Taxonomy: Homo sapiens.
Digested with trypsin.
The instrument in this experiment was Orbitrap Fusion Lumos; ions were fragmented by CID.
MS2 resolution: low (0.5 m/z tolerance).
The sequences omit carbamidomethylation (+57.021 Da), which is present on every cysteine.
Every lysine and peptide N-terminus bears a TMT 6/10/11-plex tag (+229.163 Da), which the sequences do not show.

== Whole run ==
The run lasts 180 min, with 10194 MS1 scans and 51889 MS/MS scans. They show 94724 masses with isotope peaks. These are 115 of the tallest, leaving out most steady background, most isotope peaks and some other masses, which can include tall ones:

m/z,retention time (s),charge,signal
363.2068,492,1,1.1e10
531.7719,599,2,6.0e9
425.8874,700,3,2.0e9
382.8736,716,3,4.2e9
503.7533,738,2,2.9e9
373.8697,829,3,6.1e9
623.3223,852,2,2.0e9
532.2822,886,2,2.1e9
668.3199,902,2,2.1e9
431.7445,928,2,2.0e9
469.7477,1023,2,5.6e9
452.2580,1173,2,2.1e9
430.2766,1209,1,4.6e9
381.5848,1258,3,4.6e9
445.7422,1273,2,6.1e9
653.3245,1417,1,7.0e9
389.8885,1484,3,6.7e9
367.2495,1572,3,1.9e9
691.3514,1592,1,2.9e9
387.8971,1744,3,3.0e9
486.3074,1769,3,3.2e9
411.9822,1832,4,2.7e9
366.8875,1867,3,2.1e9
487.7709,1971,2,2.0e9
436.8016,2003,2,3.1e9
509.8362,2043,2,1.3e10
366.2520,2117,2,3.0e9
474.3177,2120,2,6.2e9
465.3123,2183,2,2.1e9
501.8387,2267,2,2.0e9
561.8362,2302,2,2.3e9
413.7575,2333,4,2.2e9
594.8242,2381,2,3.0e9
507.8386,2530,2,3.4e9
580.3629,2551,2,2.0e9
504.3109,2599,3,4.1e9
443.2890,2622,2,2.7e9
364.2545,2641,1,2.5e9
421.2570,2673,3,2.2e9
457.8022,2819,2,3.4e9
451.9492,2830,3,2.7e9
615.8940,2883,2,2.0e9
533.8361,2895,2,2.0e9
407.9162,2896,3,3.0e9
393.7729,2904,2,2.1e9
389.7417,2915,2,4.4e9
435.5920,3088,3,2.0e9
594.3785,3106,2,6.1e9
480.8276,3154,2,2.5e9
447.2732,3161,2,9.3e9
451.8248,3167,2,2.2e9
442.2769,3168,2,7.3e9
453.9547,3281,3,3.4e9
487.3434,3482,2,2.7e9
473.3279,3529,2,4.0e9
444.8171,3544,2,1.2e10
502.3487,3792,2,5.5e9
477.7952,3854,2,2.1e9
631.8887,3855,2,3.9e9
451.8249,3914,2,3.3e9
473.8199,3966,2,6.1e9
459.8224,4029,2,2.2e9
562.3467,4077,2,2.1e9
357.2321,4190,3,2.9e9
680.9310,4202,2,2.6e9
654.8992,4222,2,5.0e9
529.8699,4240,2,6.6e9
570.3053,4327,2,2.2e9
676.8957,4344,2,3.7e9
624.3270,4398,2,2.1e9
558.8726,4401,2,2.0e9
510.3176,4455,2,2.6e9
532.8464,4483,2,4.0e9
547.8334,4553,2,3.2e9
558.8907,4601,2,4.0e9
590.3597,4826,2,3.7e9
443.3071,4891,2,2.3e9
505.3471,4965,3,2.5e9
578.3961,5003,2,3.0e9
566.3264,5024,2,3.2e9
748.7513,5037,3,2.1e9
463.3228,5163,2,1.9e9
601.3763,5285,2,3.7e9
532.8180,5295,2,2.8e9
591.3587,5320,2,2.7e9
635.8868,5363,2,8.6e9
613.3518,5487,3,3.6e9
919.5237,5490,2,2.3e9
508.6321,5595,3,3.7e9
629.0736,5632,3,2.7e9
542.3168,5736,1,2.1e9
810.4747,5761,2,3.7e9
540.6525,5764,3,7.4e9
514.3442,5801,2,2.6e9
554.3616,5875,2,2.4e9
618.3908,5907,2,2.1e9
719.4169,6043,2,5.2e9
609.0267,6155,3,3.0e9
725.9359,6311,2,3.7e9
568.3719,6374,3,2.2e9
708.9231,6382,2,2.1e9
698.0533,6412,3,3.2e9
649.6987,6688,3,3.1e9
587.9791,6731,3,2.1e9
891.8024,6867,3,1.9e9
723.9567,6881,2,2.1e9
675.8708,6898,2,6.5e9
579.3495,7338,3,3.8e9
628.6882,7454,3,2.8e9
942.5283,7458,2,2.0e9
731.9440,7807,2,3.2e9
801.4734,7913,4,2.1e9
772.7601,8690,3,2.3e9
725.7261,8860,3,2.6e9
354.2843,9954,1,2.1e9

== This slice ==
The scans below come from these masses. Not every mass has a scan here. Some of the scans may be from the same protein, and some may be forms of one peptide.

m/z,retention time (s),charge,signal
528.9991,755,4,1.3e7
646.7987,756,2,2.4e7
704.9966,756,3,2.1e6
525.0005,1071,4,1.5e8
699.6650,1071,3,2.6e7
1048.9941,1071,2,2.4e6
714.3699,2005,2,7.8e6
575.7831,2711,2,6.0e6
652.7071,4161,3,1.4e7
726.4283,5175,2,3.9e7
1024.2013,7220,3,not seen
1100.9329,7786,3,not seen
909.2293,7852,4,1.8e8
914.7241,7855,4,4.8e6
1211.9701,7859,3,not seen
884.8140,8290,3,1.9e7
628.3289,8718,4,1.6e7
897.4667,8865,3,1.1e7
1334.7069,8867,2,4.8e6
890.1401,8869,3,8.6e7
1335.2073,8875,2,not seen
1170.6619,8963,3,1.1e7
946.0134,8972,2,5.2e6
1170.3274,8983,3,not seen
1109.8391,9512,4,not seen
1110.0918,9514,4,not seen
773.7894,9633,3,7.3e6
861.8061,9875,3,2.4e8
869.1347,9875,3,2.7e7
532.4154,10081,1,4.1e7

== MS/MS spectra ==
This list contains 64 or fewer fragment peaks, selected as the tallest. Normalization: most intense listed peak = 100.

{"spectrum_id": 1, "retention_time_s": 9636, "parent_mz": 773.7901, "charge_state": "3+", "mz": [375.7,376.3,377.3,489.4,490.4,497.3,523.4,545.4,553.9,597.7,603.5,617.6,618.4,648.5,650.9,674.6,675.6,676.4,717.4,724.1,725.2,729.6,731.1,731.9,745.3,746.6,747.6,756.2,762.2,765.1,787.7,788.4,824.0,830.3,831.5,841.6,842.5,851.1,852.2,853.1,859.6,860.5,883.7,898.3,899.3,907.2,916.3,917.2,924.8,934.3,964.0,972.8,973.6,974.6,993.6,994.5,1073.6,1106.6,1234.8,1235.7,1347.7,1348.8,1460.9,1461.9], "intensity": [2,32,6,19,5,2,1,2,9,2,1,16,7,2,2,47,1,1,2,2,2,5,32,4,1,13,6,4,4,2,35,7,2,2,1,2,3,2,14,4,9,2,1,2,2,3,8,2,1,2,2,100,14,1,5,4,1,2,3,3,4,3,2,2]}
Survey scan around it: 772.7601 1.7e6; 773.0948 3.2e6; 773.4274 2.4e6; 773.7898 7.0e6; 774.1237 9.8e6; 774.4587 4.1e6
Annotation: 972.8 is b15^2 or y6 | 674.6 is b10^2 | 787.7 is b12^2 | 376.3 is y1 | 731.1 is b11^2 | 489.4 is y2 | 617.6 is y3 | 852.2 is b13^2 | 746.6 is y4 | 553.9 is b8^2 | 859.6 is y5 | 916.3 is b14^2 | 618.4 is y3 M+1 | 747.6 is y4 M+1 | 377.3 is y1 M+1 | 993.6 is b7 | 490.4 is y2 M+1 | 994.5 is b7 M+1 | 1347.7 is b10 | 1234.8 is b9 | 1348.8 is b10 M+1 | 907.2 is b14-H2O^2 | 1235.7 is b9 M+1 | 860.5 is y5 M+1 | 1106.6 is b8 | 841.6 is y5-H2O | 1461.9 is b11 M+1 | 1460.9 is b11
Match: LTEADAYLQILIEQLK (near certain, 99%)
Protein: Oxysterol-binding protein-related protein 9 (OSBPL9, Q96SU4)

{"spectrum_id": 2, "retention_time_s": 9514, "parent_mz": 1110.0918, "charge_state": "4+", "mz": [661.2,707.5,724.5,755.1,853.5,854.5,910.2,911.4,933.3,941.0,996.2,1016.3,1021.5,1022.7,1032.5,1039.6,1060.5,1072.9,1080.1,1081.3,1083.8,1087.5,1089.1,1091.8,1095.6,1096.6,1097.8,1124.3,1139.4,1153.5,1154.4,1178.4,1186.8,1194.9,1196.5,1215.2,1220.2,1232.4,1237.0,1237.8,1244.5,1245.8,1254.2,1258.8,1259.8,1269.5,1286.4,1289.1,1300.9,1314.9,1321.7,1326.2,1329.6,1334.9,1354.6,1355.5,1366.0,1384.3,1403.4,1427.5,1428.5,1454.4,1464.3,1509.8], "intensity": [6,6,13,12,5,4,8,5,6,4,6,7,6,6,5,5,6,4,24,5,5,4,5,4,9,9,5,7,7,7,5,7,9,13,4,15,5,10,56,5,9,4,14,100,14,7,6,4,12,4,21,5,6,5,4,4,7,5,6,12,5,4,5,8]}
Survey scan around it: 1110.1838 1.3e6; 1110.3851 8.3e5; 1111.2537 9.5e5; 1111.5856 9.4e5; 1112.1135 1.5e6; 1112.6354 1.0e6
Annotation: 755.1 is y9^2 | 1095.6 is b15^2 or b22^3 | 1178.4 is b8 | 661.2 is b4 | 707.5 is y4 | 1286.4 is y18^2 | 1464.3 is b21^2
Match: NMADLMWSTVKEPLDTTLCFDKESLDLAFK with an M+2 precursor (likely, 75%); else something else (long shot, 25%)
Protein: Ubiquitin carboxyl-terminal hydrolase 34 (USP34, Q70CQ2), if the peptide is right

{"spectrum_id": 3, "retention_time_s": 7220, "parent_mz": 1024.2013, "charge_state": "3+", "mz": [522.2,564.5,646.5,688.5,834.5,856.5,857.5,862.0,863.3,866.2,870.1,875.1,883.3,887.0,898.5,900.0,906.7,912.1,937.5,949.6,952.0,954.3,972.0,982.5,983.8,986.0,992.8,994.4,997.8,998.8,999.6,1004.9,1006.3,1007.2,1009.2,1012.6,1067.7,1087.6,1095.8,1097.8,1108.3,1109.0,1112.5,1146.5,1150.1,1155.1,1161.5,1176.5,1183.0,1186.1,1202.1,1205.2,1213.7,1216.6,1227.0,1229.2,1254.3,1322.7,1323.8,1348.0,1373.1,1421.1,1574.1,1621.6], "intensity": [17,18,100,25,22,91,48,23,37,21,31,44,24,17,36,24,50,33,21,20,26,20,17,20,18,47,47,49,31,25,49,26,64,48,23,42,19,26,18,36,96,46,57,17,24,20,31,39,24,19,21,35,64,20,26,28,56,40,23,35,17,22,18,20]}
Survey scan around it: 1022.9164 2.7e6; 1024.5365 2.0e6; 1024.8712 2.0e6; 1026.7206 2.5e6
Annotation: 646.5 is b4 | 1108.3 is y19^2 | 856.5 is b6 | 1112.5 is y8 | 1254.3 is b22^2 | 999.6 is y7 | 857.5 is b6 M+1 | 875.1 is y14^2 | 1322.7 is b11 | 898.5 is y6 | 1348.0 is b24^2 | 870.1 is b15^2 | 1323.8 is b11 M+1 | 866.2 is y14-H2O^2 | 982.5 is y7-NH3 | 1067.7 is b8 | 564.5 is y3
Match: SDTIPIPNGVVTNNSGYITNGYMGK (very likely, 90%)
Protein: FMR1-interacting protein NUFIP2 (NUFIP2, Q7Z417)

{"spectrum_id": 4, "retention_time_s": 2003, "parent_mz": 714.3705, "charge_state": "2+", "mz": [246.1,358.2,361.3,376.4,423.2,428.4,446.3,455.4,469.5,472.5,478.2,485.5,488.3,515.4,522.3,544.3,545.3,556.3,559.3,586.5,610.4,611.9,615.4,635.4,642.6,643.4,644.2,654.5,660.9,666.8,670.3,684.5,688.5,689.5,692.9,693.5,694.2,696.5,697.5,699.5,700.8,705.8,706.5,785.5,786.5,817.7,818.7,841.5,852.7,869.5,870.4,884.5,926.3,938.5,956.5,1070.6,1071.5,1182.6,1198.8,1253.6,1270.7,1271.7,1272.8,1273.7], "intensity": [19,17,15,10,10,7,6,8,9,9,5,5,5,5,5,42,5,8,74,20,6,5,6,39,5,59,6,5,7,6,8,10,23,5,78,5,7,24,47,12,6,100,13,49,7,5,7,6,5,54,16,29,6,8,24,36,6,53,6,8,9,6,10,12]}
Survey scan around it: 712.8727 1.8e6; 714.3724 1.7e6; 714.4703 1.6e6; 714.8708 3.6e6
Annotation: 705.8 is parent-H2O^2 | 559.3 is y5 | 643.4 is b4 | 869.5 is b6 | 1182.6 is b9 | 785.5 is y7 | 544.3 is b3 | 1070.6 is y10 | 884.5 is y8 | 956.5 is b7 | 688.5 is y6 | 246.1 is y2 | 358.2 is b1 | 870.4 is b6 M+1 | 938.5 is b7-H2O | 1253.6 is b10 | 670.3 is y6-H2O | 786.5 is y7 M+1 | 841.5 is a6 | 615.4 is a4 | 1071.5 is y10 M+1 | 545.3 is b3 M+1 | 689.5 is y6 M+1
Match: QGEVPESPEAR (near certain, 99%)
Protein: Nuclear body protein SP140-like protein (SP140L, Q9H930)

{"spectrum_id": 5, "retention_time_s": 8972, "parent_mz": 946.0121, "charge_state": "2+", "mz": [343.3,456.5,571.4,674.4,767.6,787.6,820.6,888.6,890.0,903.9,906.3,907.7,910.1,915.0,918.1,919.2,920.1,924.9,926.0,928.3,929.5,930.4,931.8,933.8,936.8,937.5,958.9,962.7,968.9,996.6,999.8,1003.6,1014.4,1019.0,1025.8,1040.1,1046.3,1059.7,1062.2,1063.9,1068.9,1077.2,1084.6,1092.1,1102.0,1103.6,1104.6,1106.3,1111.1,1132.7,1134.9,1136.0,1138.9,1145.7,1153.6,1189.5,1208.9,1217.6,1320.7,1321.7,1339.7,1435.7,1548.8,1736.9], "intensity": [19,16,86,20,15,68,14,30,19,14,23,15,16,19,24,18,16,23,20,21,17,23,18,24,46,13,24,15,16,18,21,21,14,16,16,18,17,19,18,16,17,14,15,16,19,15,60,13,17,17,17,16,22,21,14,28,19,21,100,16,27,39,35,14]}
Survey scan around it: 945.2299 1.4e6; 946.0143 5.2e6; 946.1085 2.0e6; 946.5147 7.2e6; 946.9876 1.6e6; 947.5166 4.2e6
Annotation: 1320.7 is y12 | 571.4 is b3 | 787.6 is y7 | 1104.6 is b8 | 936.8 is parent-H2O^2 | 1435.7 is y13 | 1548.8 is y14 | 1189.5 is y11 | 1217.6 is b9 | 1003.6 is y9 | 674.4 is y6 | 343.3 is b1 | 1132.7 is y10 | 1321.7 is y12 M+1 | 456.5 is b2
Match: LLDMGETDLMLAALR (near certain, 99%)
Protein: Protein unc-45 homolog A (UNC45A, Q9H3U1)

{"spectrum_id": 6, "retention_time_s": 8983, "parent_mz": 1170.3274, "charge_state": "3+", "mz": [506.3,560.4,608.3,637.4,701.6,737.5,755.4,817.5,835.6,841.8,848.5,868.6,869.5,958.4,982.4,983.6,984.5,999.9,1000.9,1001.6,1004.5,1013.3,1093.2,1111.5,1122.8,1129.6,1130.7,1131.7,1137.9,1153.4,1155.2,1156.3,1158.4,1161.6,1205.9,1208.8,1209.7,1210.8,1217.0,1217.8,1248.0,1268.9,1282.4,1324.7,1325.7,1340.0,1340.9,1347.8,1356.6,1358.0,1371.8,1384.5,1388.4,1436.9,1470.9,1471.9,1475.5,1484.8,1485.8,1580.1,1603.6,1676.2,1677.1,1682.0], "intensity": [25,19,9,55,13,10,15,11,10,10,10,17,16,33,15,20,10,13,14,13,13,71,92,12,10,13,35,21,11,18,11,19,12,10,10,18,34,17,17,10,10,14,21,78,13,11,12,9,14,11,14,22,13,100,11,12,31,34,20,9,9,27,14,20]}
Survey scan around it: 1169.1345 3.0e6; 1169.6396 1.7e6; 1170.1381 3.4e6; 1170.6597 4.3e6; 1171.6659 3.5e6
Annotation: 1436.9 is y22^2 | 1093.2 is b15^2 | 1324.7 is y10 | 1013.3 is y14^2 | 637.4 is b3 | 1484.8 is b11 | 1209.7 is y9-H2O | 958.4 is y22^3 | 1475.5 is b22^2 | 506.3 is b2 | 1282.4 is b19^2 | 1485.8 is b11 M+1 | 1682.0 is y11 | 983.6 is b7-H2O | 560.4 is y3 | 1217.0 is b18-H2O^2 | 1210.8 is y9-H2O M+1 | 1371.8 is b10 | 1129.6 is b8 | 1001.6 is b7 | 1388.4 is y21^2 | 1325.7 is y10 M+1 | 817.5 is y5 | 1340.0 is y20^2 | 841.8 is y11^2 | 984.5 is b7-H2O M+1
Match: EFMPPGLQELIPFVKPAPIEQEPSK (near certain, 99%)
Protein: Serine--tRNA ligase, cytoplasmic (SARS1, P49591)

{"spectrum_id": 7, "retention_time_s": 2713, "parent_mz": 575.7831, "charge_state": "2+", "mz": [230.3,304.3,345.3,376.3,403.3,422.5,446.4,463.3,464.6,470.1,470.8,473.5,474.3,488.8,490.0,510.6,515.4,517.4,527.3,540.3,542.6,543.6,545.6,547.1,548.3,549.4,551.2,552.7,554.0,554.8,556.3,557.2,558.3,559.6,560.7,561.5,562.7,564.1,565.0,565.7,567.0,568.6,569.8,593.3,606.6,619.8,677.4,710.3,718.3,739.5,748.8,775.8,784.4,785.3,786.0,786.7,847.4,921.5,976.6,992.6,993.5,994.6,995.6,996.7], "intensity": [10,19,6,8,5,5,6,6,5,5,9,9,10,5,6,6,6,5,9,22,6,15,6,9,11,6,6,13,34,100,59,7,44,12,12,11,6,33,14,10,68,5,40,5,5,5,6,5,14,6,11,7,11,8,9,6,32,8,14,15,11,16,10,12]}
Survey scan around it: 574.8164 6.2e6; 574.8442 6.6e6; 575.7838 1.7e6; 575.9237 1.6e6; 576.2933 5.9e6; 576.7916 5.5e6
Annotation: 567.0 is parent-H2O^2 | 564.1 is y4 | 847.4 is b5 | 304.3 is y2 | 565.0 is y4 M+1 | 976.6 is b6 | 718.3 is b4 | 474.3 is b2 | 547.1 is y4-NH3 | 446.4 is a2 | 345.3 is b1 | 677.4 is y5
Match: DELMEER (very likely, 85%); else something else (long shot, 15%)
Protein: Protein FAM135A (FAM135A, Q9P2D6)

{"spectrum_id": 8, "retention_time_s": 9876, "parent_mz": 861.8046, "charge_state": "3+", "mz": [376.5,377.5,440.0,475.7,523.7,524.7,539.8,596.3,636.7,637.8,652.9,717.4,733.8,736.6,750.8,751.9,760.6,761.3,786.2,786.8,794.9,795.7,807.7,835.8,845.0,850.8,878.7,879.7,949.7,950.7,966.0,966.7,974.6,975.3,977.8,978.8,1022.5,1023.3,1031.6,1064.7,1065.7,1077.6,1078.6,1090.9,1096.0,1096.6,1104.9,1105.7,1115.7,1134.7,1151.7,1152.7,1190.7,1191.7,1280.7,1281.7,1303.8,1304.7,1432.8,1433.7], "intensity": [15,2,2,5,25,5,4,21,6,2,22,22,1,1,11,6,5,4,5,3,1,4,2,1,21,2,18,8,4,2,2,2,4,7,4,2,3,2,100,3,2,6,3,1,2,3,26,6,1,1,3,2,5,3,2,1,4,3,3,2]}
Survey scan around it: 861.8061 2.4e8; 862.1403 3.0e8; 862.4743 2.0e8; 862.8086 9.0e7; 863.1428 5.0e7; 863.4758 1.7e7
Annotation: 1104.9 is b18^2 | 523.7 is y2 | 596.3 is b9^2 | 878.7 is y5 or b6 | 376.5 is y1 | 750.8 is y4 | 1077.6 is b8 | 751.9 is y4 M+1 | 636.7 is y3 | 1190.7 is b9 | 524.7 is y2 M+1 | 760.6 is b12^2 | 977.8 is y6 | 1303.8 is b10 | 949.7 is b7 | 974.6 is b16^2 | 1078.6 is b8 M+1 | 1151.7 is y8 | 1432.8 is b11 | 1064.7 is y7 | 1191.7 is b9 M+1 | 1304.7 is b10 M+1 | 1433.7 is b11 M+1 | 377.5 is y1 M+1 | 807.7 is b5 | 1152.7 is y8 M+1 | 978.8 is y6 M+1 | 1065.7 is y7 M+1 | 950.7 is b7 M+1 | 637.8 is y3 M+1 | 736.6 is b4
Match: TFEEAAAQLLESSVQNLFK (near certain, 99%)
Protein: General transcription factor 3C polypeptide 4 (GTF3C4, Q9UKN8)

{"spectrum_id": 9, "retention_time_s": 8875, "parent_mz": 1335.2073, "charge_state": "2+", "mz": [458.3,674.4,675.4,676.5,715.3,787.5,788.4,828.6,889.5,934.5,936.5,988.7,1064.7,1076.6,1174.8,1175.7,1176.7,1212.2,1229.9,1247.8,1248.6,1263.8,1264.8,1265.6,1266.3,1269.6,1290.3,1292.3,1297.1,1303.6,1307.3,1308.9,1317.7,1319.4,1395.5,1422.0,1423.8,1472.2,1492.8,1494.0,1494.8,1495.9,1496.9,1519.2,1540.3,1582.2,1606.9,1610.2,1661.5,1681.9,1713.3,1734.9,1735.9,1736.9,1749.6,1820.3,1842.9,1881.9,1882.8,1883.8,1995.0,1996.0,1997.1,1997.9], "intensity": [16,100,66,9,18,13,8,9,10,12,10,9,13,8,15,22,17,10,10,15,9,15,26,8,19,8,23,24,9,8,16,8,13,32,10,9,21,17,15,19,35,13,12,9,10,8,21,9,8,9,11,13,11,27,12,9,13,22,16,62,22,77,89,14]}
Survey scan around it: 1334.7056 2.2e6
Annotation: 674.4 is y4 | 1494.8 is y11 | 1881.9 is b15 | 1995.0 is b16 | 715.3 is b5 | 1176.7 is y8 | 1882.8 is b15 M+1 | 458.3 is b2 | 1492.8 is b12 | 1247.8 is y9 | 787.5 is y5 | 1495.9 is y11 M+1 | 1734.9 is b14 | 934.5 is y6 | 1735.9 is b14 M+1 | 1248.6 is y9 M+1 | 828.6 is b6
Match: LDSLGLCSVSCALEFIPNSK with an M+1 precursor (near certain, 99%)
Protein: Translational activator of cytochrome c oxidase 1 (TACO1, Q9BSH4)

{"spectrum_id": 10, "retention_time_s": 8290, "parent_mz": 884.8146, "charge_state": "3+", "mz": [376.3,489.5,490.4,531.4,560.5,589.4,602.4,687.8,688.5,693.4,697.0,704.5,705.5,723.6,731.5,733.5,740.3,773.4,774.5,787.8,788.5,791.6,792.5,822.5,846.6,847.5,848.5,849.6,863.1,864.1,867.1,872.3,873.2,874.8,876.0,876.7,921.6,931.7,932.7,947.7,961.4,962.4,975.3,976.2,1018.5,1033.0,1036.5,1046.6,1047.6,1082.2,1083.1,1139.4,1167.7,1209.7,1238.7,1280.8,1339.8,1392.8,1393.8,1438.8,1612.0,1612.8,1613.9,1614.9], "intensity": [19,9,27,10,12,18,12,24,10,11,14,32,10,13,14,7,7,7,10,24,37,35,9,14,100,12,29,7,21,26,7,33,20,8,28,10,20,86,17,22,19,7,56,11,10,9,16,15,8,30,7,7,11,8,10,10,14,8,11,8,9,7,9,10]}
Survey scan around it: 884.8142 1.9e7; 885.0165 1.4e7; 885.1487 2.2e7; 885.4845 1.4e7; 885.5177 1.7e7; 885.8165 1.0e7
Annotation: 846.6 is b14^2 | 931.7 is b16^2 | 975.3 is b17^2 | 791.6 is y5 | 704.5 is y4 | 1082.2 is b19^2 | 490.4 is y2 | 687.8 is y11^2 or b11-H2O^2 | 376.3 is y1 | 589.4 is y3 | 697.0 is b11^2 | 731.5 is b12-H2O^2 | 693.4 is b5 | 705.5 is y4 M+1 | 1018.5 is b8 | 774.5 is y5-NH3 | 792.5 is y5 M+1 | 1033.0 is b18^2 | 1392.8 is b11 | 874.8 is y14^2 | 773.4 is y5-H2O | 1139.4 is b20^2 | 740.3 is b12^2
Match: GGSVYPDICTISLVAVSDVNK (near certain, 99%)
Protein: Protein arginine N-methyltransferase 3 (PRMT3, O60678)

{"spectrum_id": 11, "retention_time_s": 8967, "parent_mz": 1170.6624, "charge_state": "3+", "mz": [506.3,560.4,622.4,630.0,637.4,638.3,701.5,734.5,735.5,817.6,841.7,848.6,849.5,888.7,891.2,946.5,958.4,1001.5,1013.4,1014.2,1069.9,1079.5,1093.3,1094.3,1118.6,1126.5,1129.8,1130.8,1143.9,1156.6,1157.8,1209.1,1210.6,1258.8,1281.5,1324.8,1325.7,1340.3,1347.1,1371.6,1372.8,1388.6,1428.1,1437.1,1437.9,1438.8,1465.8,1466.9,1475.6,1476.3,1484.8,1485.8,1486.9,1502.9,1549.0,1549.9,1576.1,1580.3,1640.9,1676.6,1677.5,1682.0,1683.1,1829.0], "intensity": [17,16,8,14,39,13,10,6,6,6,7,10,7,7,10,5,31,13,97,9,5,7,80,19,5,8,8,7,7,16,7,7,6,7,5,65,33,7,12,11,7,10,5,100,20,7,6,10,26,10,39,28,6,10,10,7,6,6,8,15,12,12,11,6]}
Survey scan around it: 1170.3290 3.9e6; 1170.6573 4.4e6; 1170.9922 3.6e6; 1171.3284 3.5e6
Annotation: 1437.1 is y22^2 | 1013.4 is y14^2 | 1093.3 is b15^2 | 1324.8 is y10 | 1484.8 is b11 | 637.4 is b3 | 1325.7 is y10 M+1 | 958.4 is y22^3 | 1485.8 is b11 M+1 | 1475.6 is b22^2 | 506.3 is b2 | 560.4 is y3 | 1156.6 is y8 | 630.0 is b9^2 | 1001.5 is b7 | 638.3 is b3 M+1 | 1682.0 is y11 | 1347.1 is b20^2 | 1371.6 is b10 | 1683.1 is y11 M+1 | 1388.6 is y21^2 | 891.2 is y12^2 | 1129.8 is b8 | 1126.5 is y16^2 | 1130.8 is b8 M+1 | 888.7 is b6 | 841.7 is y11^2 | 1372.8 is b10 M+1 | 1258.8 is b9 | 1157.8 is y8 M+1 | 817.6 is y5 | 1576.1 is y24^2 | 1210.6 is y9-NH3 | 734.5 is b4 | 1069.9 is y15^2 | 946.5 is y6
Match: EFMPPGLQELIPFVKPAPIEQEPSK with an M+1 precursor (near certain, 99%)
Protein: Serine--tRNA ligase, cytoplasmic (SARS1, P49591)

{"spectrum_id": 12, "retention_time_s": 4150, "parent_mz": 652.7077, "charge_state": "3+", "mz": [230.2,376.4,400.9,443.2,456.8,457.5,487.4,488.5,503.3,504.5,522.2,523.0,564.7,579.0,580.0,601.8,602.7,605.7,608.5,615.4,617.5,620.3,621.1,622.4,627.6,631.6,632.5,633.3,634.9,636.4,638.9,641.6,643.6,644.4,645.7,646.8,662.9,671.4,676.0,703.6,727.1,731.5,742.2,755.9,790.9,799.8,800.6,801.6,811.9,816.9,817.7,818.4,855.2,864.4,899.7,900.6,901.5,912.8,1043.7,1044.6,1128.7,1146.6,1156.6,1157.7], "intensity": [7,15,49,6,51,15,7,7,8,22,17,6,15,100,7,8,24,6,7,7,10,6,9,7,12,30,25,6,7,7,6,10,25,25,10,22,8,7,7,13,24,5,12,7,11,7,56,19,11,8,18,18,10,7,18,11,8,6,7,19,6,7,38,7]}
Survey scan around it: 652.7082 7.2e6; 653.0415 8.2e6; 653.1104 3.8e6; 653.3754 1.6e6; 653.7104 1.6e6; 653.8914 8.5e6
Annotation: 579.0 is b9^2 | 800.6 is y5 | 456.8 is b7^2 | 400.9 is y5^2 | 1156.6 is b9 | 643.6 is y10-H2O^2 | 727.1 is b12^2 | 646.8 is parent-H2O^3 | 504.5 is y2 | 801.6 is y5 M+1 | 1044.6 is y7 | 376.4 is y1 | 703.6 is y4 | 627.6 is b10^2 | 790.9 is b13^2 | 662.9 is b11^2 | 1157.7 is b9 M+1 | 1043.7 is b8 | 487.4 is y2-NH3 | 912.8 is b7
Match: LRPGGSDMLPAQQK (near certain, 99%)
Protein: B-cell CLL/lymphoma 9 protein (BCL9, O00512)

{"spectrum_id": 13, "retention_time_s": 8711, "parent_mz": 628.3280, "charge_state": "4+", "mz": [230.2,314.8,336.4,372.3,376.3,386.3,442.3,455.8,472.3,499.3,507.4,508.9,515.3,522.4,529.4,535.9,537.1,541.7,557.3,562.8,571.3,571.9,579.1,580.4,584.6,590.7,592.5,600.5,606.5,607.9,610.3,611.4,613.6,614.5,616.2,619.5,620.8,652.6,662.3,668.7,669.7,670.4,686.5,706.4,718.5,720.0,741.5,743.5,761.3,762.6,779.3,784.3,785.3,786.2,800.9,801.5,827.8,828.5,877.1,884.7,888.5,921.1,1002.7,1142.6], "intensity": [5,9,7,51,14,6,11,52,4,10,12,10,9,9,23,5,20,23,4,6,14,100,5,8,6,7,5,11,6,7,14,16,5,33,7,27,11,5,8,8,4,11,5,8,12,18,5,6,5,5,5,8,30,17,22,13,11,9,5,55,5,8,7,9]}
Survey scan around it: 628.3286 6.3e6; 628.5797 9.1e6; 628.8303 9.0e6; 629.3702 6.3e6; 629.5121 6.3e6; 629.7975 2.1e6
Annotation: 884.7 is y13^2 | 372.3 is b4^2 | 537.1 is b7^2 | 720.0 is y10^2 | 376.3 is y1 | 571.3 is b8-H2O^2 | 507.4 is y2 | 827.8 is y12^2 | 600.5 is a3 | 670.4 is y3 | 499.3 is b2 | 314.8 is b3^2 | 921.1 is b14^2 | 784.3 is y11^2 | 580.4 is b8^2 | 1002.7 is b15^2 | 386.3 is b1 | 686.5 is b10^2 | 888.5 is y5 | 741.5 is y4
Match: RLEDLSESIVNDFAYMK with a sodium ion in place of a proton (+21.982 Da) (unlocalised) (very likely, 90%)
Protein: Transmembrane emp24 domain-containing protein 10 (TMED10, P49755)

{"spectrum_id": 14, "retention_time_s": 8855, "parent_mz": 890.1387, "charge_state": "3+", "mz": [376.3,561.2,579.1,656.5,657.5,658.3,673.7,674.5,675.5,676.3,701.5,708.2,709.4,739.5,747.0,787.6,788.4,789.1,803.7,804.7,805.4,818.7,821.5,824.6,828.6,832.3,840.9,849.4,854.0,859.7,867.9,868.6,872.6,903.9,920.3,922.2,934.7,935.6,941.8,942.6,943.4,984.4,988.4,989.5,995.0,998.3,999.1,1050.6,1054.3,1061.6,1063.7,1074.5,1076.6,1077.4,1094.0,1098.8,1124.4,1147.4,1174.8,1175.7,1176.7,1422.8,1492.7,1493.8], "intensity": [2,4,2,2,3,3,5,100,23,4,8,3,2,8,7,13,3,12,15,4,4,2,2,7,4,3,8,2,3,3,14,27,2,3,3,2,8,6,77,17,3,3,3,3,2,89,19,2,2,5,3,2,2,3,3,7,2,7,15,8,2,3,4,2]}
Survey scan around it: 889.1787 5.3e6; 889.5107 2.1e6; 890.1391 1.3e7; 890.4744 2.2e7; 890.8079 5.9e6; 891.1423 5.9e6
Annotation: 674.5 is y4 | 998.3 is b16^2 | 941.8 is b15^2 | 675.5 is y4 M+1 | 803.7 is b13^2 | 1174.8 is b9 | 867.9 is b14^2 | 787.6 is y5 | 840.9 is y13^2 | 934.7 is y6 | 1175.7 is b9 M+1 | 747.0 is b12^2 | 935.6 is y6 M+1 | 828.6 is b6 | 1492.7 is b12 | 657.5 is y4-NH3 | 1063.7 is y7 | 376.3 is y1 | 656.5 is y4-H2O | 1493.8 is b12 M+1
Match: LDSLGLCSVSCALEFIPNSK (near certain, 99%)
Protein: Translational activator of cytochrome c oxidase 1 (TACO1, Q9BSH4)

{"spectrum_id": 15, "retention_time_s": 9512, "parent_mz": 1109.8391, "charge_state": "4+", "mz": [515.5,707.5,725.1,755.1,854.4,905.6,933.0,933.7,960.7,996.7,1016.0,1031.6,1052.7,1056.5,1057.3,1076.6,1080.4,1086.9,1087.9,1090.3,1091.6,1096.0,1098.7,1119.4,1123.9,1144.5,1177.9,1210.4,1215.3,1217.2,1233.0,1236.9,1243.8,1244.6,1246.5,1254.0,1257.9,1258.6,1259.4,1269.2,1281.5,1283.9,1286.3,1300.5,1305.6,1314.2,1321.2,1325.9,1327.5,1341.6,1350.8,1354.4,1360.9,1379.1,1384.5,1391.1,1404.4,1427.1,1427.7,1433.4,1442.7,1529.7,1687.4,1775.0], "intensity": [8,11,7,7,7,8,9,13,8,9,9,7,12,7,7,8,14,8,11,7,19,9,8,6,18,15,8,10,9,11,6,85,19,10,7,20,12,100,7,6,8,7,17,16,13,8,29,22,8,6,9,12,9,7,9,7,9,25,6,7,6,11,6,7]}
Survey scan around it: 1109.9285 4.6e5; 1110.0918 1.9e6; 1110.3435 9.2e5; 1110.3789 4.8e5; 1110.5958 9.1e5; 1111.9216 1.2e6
Annotation: 1321.2 is y28^3 | 1091.6 is b7 | 1243.8 is b26^3 | 1123.9 is y15^2 | 1286.3 is y18^2 | 1354.4 is b29^3 | 707.5 is y4 | 1529.7 is y20^2 | 933.0 is b12^2 | 1350.8 is y19^2 | 1096.0 is b15^2 or b22^3 | 905.6 is b6 | 1281.5 is b27^3 | 1177.9 is y24^3 | 755.1 is y9^2
Match: NMADLMWSTVKEPLDTTLCFDKESLDLAFK with an M+1 precursor (very likely, 90%)
Protein: Ubiquitin carboxyl-terminal hydrolase 34 (USP34, Q70CQ2)

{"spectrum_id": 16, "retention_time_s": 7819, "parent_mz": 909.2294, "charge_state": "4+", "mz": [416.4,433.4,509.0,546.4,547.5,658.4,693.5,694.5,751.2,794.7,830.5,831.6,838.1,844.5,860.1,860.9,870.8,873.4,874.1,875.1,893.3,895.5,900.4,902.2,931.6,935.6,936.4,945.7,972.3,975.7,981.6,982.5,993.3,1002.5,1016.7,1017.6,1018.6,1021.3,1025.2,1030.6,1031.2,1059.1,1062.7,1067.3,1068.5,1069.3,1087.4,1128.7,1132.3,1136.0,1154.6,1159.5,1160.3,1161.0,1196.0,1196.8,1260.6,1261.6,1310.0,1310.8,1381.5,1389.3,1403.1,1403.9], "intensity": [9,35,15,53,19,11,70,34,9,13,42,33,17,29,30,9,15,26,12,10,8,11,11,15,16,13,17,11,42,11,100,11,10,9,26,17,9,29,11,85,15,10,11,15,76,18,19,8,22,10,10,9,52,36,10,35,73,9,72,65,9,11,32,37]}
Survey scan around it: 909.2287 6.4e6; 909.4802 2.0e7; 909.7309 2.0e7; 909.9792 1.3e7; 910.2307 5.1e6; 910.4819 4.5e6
Annotation: 1310.0 is b20^2 | 693.5 is y4 | 546.4 is y3 | 830.5 is y5 | 433.4 is y2 | 694.5 is y4 M+1 | 1403.1 is b21^2 | 844.5 is b6 | 1016.7 is y6 | 547.5 is y3 M+1 | 1017.6 is y6 M+1 | 931.6 is b7 | 1067.3 is b16^2 | 902.2 is b13^2 | 509.0 is y6^2 | 658.4 is b4 | 945.7 is b14^2 | 1196.0 is b18^2 | 1002.5 is b15^2 | 416.4 is y2-NH3
Match: SLVESVSSSPNKESNEEEQVWHFLGK (near certain, 99%)
Protein: Inorganic pyrophosphatase 2, mitochondrial (PPA2, Q9H2U2)

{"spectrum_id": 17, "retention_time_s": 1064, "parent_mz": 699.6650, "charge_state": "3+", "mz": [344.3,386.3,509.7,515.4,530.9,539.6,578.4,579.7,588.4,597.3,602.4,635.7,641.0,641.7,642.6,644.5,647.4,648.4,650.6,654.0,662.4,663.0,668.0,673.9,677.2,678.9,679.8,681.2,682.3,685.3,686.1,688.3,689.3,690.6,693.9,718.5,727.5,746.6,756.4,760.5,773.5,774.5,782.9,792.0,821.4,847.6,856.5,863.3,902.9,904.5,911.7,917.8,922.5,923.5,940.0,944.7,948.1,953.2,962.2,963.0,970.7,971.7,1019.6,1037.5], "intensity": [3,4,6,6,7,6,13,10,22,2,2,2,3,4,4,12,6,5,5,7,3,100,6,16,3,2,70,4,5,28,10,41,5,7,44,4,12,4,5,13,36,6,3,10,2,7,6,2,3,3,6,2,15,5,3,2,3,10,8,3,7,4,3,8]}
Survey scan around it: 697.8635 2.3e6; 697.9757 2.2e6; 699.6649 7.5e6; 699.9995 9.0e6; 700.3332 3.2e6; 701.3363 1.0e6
Annotation: 663.0 is y11^2 | 693.9 is parent-H2O^3 | 773.5 is b4 | 588.4 is b7^2 or y10-H2O^2 | 922.5 is y8 | 760.5 is b10^2 | 578.4 is y5 | 727.5 is y12^2 | 644.5 is b3 | 953.2 is b14-H2O^2 | 792.0 is y13^2 | 962.2 is b14^2 | 1037.5 is y9 | 515.4 is b2 | 774.5 is b4 M+1 | 856.5 is y14^2 | 756.4 is b4-NH3 | 923.5 is y8 M+1 | 386.3 is b1 | 904.5 is b5 | 821.4 is y7
Match: REEEMRDTNESTNTR (near certain, 99%)
Protein: Transmembrane emp24 domain-containing protein 10 (TMED10, P49755)

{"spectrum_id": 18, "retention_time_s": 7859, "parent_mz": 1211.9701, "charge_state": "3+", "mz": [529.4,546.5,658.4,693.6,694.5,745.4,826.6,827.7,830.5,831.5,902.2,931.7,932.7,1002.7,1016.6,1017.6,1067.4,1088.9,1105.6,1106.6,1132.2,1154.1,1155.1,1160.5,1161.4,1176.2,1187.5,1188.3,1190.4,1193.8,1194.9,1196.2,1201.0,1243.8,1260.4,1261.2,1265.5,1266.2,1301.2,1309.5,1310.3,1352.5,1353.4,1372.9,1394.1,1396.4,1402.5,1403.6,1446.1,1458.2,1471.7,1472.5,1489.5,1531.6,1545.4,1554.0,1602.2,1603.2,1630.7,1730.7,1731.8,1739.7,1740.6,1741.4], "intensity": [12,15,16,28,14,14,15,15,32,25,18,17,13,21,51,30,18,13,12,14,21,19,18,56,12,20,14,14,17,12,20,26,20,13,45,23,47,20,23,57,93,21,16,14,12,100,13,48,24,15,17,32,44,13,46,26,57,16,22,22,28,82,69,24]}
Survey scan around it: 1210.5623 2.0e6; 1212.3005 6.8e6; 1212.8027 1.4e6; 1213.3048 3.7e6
The same neutral mass as scan 16, at another charge. Recurring here: that scan's b7, b15^2, b16^2, b18^2, y3, y4, y5 and y6.
Annotation: 1309.5 is b20^2 | 1016.6 is y6 | 1265.5 is y17^2 | 1260.4 is b19^2 | 830.5 is y5 | 1017.6 is y6 M+1 | 693.6 is y4 | 1196.2 is b18^2 | 1630.7 is y11 | 1352.5 is y19^2 | 1002.7 is b15^2 | 902.2 is b13^2 or y19^3 | 1067.4 is b16^2 | 931.7 is b7 | 1471.7 is b22^2 | 658.4 is b4 | 546.5 is y3 | 745.4 is b5 | 1372.9 is y9 | 694.5 is y4 M+1 | 1243.8 is y8 | 932.7 is b7 M+1 | 1105.6 is b9 | 529.4 is b3
Match: SLVESVSSSPNKESNEEEQVWHFLGK (near certain, 99%)
Protein: Inorganic pyrophosphatase 2, mitochondrial (PPA2, Q9H2U2)

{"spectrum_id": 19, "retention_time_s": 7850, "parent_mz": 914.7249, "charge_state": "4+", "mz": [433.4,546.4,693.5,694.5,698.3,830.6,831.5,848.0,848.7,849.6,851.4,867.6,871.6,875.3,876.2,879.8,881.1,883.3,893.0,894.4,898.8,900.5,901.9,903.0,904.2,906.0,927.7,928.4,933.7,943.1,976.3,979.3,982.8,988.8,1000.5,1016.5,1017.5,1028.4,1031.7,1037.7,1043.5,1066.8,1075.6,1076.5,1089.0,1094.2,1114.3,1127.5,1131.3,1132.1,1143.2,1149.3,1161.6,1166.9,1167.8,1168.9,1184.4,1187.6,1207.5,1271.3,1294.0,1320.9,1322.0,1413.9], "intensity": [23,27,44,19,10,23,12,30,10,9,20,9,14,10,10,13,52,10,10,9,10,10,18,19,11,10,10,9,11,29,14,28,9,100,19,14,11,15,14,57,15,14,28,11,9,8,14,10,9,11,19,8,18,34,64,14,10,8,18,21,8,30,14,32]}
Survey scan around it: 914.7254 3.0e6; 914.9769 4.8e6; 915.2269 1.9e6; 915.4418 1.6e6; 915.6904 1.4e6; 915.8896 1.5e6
Relative to scan 16, this peptide measures about 21.98 Da heavier. Recurring here: scan 16's b13^2, y2, y3, y4, y5 and y6. Moved by the same mass, divided by the ion's charge: scan 16's b18^2 to 1207.5, b20^2 to 1320.9, b21^2 to 1413.9.
Annotation: 988.8 is b22^3 | 1037.7 is b23^3 | 693.5 is y4 | 1413.9 is b21^2 | 1320.9 is b20^2 | 546.4 is y3 | 830.6 is y5 | 433.4 is y2 | 1271.3 is b19^2 | 851.4 is y17^3 | 1000.5 is y22^3 or b8-H2O | 694.5 is y4 M+1 | 901.9 is b13^2 | 1207.5 is b18^2 | 1043.5 is y23^3 | 1016.5 is y6 | 831.5 is y5 M+1 | 1017.5 is y6 M+1 | 927.7 is y13^2
Match: SLVESVSSSPNKESNEEEQVWHFLGK with a sodium ion in place of a proton (+21.982 Da); the site is not settled (very likely, 90%)
Protein: Inorganic pyrophosphatase 2, mitochondrial (PPA2, Q9H2U2)

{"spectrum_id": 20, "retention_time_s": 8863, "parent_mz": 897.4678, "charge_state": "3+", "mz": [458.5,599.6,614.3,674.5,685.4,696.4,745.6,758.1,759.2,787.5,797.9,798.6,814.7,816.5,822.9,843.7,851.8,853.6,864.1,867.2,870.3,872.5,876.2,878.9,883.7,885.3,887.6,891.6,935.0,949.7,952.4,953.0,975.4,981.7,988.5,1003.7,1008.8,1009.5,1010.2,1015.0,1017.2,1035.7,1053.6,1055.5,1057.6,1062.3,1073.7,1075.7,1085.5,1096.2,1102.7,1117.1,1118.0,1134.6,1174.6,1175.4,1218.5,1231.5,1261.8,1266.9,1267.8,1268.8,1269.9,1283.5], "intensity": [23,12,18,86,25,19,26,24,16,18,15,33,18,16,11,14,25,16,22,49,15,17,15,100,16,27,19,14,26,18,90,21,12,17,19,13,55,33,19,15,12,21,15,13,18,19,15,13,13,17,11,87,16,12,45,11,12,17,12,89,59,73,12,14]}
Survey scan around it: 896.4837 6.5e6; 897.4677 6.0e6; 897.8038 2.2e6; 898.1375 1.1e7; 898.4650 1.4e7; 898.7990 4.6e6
Compared with scan 14, this peptide measures about 21.99 Da heavier. Recurring here: that scan's y4 and y5. Shifted by that mass, divided by the ion's charge: that scan's b14^2 to 878.9, b15^2 to 952.4, b16^2 to 1009.5, y7 to 1085.5.
Annotation: 878.9 is b14^2 | 952.4 is b15^2 | 1117.1 is y18^2 | 674.5 is y4 | 1174.6 is b9 or y19^2 | 1009.5 is b16^2 | 458.5 is b2 | 988.5 is b7 or y15^2 | 1057.6 is b17^2 or b8-H2O | 787.5 is y5 | 1073.7 is y17^2 | 891.6 is parent-H2O^3 | 1085.5 is y7 | 1075.7 is b8 | 1261.8 is b10 | 1017.2 is y16^2
Match: LDSLGLCSVSCALEFIPNSK and a sodium ion in place of a proton (+21.982 Da), position not fixed by the fragments (very likely, 90%)
Protein: Translational activator of cytochrome c oxidase 1 (TACO1, Q9BSH4)

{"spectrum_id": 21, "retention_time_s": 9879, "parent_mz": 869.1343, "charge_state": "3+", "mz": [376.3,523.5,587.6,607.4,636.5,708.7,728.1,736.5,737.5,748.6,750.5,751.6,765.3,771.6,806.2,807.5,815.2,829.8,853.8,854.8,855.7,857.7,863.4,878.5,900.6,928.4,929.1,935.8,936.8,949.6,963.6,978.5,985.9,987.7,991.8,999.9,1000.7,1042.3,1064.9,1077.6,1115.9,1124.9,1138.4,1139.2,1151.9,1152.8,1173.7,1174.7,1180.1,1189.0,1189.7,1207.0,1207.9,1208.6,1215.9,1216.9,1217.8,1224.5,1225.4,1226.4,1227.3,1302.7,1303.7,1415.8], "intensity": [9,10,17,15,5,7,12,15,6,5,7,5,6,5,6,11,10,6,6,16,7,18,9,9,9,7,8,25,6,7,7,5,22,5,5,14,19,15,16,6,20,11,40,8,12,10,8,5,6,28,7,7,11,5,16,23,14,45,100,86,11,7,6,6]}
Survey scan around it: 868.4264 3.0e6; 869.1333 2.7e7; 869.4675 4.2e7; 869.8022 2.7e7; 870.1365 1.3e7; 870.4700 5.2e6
Relative to scan 8, the neutral mass is about 21.99 Da heavier. The peaks in common include scan 8's b5, b7, b8, y1, y2, y3, y4 and y8. Shifted by that mass, divided by the ion's charge: that scan's b12^2 to 771.6, b16^2 to 985.9, b18^2 to 1115.9.
Annotation: 1138.4 is y18^2 | 935.8 is y15^2 | 985.9 is b16^2 | 1115.9 is b18^2 | 1064.9 is y17^2 or y7 | 607.4 is b3 | 736.5 is b4 | 1042.3 is b17^2 | 728.1 is b11^2 | 1151.9 is y8 | 807.5 is b5 | 523.5 is y2 | 1152.8 is y8 M+1 | 815.2 is b13^2 | 878.5 is b6 or y5 | 376.3 is y1 | 863.4 is parent-H2O^3 | 1173.7 is b9-NH3 | 750.5 is y4 | 949.6 is b7 | 708.7 is y10^2 | 1302.7 is y9 | 765.3 is y11^2 | 1077.6 is b8 | 806.2 is b13-H2O^2 | 737.5 is b4 M+1 | 1415.8 is y10 | 636.5 is y3 | 1174.7 is b9-NH3 M+1 | 771.6 is b12^2
Match: TFEEAAAQLLESSVQNLFK with a sodium ion in place of a proton (+21.982 Da) (unlocalised) (very likely, 90%)
Protein: General transcription factor 3C polypeptide 4 (GTF3C4, Q9UKN8)

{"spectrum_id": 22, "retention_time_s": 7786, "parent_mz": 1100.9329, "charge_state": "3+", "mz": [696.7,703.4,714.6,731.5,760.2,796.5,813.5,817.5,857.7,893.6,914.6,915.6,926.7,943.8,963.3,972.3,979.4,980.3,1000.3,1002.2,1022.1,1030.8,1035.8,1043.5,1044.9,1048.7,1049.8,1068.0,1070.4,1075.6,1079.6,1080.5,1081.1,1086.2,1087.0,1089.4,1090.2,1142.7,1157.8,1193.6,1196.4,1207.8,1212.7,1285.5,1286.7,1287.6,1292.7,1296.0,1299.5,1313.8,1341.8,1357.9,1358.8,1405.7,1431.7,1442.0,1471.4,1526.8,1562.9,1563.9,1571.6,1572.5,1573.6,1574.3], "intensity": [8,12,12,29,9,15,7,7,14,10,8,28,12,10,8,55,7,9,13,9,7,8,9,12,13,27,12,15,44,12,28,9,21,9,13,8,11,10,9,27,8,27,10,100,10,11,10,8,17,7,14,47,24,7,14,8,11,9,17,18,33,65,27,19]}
Annotation: 1285.5 is y21^2 | 972.3 is b12^2 | 1357.9 is y13 | 731.5 is b4 | 915.6 is y9 or y15^2 | 1079.6 is b14^2 | 1193.6 is b16^2 | 1358.8 is y13 M+1 | 1299.5 is b18^2 | 1341.8 is b9 | 1044.9 is y17^2 | 1043.5 is y10 | 703.4 is y7 | 1212.7 is b8 | 1142.7 is y11 | 980.3 is y16^2 | 1157.8 is y19^2 | 914.6 is b11^2 | 963.3 is b12-H2O^2 | 1313.8 is a9
Match: CLLDRVPEEEKDTNVQVLMVLGAGR with an M+1 precursor (likely, 70%); else CLLDRVPEEEKDTN(deam)VQVLMVLGAGR (long shot, 25%)
A deamidated peptide is hard to tell from a heavier isotope of the unmodified one.
Protein: Protein arginine N-methyltransferase 5 (PRMT5, O14744)

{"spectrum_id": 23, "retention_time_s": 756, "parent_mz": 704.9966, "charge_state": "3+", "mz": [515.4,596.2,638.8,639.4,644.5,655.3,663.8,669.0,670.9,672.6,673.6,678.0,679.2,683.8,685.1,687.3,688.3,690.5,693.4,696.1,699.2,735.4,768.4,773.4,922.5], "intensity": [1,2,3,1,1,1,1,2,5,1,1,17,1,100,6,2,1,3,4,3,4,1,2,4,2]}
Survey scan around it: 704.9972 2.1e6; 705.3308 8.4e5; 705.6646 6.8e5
Against scan 17, the neutral mass is about 15.99 Da heavier. The peaks in common include that scan's b4 and y8. Moved by the same mass, divided by the ion's charge: scan 17's y11^2 to 670.9.
Annotation: 670.9 is y11^2 | 699.2 is parent-H2O^3 | 773.4 is b4 | 690.5 is y6-NH3 | 922.5 is y8
Match: REEEM(ox)RDTNESTNTR (very likely, 90%)
Protein: Transmembrane emp24 domain-containing protein 10 (TMED10, P49755)

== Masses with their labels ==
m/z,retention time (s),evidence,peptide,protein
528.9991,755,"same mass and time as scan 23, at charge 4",REEEM(ox)RDTNESTNTR,TMED10
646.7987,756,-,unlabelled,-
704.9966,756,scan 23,REEEM(ox)RDTNESTNTR,TMED10
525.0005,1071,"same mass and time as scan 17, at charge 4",REEEMRDTNESTNTR,TMED10
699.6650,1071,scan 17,REEEMRDTNESTNTR,TMED10
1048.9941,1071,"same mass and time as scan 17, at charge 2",REEEMRDTNESTNTR,TMED10
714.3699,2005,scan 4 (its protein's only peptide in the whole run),QGEVPESPEAR,SP140L (rests on one peptide)
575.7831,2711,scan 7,DELMEER,FAM135A
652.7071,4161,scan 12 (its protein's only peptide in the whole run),LRPGGSDMLPAQQK,BCL9 (rests on one peptide)
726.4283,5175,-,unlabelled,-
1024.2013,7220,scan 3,SDTIPIPNGVVTNNSGYITNGYMGK,NUFIP2
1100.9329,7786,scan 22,CLLDRVPEEEKDTNVQVLMVLGAGR with an M+1 precursor (uncertain),PRMT5
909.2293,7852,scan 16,SLVESVSSSPNKESNEEEQVWHFLGK,PPA2
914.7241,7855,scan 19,"SLVESVSSSPNKESNEEEQVWHFLGK and a sodium ion in place of a proton (+21.982 Da), position not fixed by the fragments",PPA2
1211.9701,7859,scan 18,SLVESVSSSPNKESNEEEQVWHFLGK,PPA2
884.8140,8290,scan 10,GGSVYPDICTISLVAVSDVNK,PRMT3
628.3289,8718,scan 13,RLEDLSESIVNDFAYMK with a sodium ion in place of a proton (+21.982 Da) (unlocalised),TMED10
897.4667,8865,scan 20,"LDSLGLCSVSCALEFIPNSK, carrying a sodium ion in place of a proton (+21.982 Da) at an undetermined site",TACO1
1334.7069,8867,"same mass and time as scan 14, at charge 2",LDSLGLCSVSCALEFIPNSK,TACO1
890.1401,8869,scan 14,LDSLGLCSVSCALEFIPNSK,TACO1
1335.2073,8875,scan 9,LDSLGLCSVSCALEFIPNSK with an M+1 precursor,TACO1
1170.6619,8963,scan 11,EFMPPGLQELIPFVKPAPIEQEPSK with an M+1 precursor,SARS1
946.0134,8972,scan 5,LLDMGETDLMLAALR,UNC45A
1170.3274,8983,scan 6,EFMPPGLQELIPFVKPAPIEQEPSK,SARS1
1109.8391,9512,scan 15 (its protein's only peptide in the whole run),NMADLMWSTVKEPLDTTLCFDKESLDLAFK with an M+1 precursor,USP34 (rests on one peptide)
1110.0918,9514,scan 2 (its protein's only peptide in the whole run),NMADLMWSTVKEPLDTTLCFDKESLDLAFK with an M+2 precursor (uncertain),"USP34, if the peptide is right (rests on one peptide)"
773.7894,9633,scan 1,LTEADAYLQILIEQLK,OSBPL9
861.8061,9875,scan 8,TFEEAAAQLLESSVQNLFK,GTF3C4
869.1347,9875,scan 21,TFEEAAAQLLESSVQNLFK with a sodium ion in place of a proton (+21.982 Da); the site is not settled,GTF3C4
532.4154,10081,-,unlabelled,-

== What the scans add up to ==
- Scans 13, 17 and 23: 2 peptides of Transmembrane emp24 domain-containing protein 10 (TMED10, P49755). These scans cover residues 153-169 and 171-185 of its 219 residues.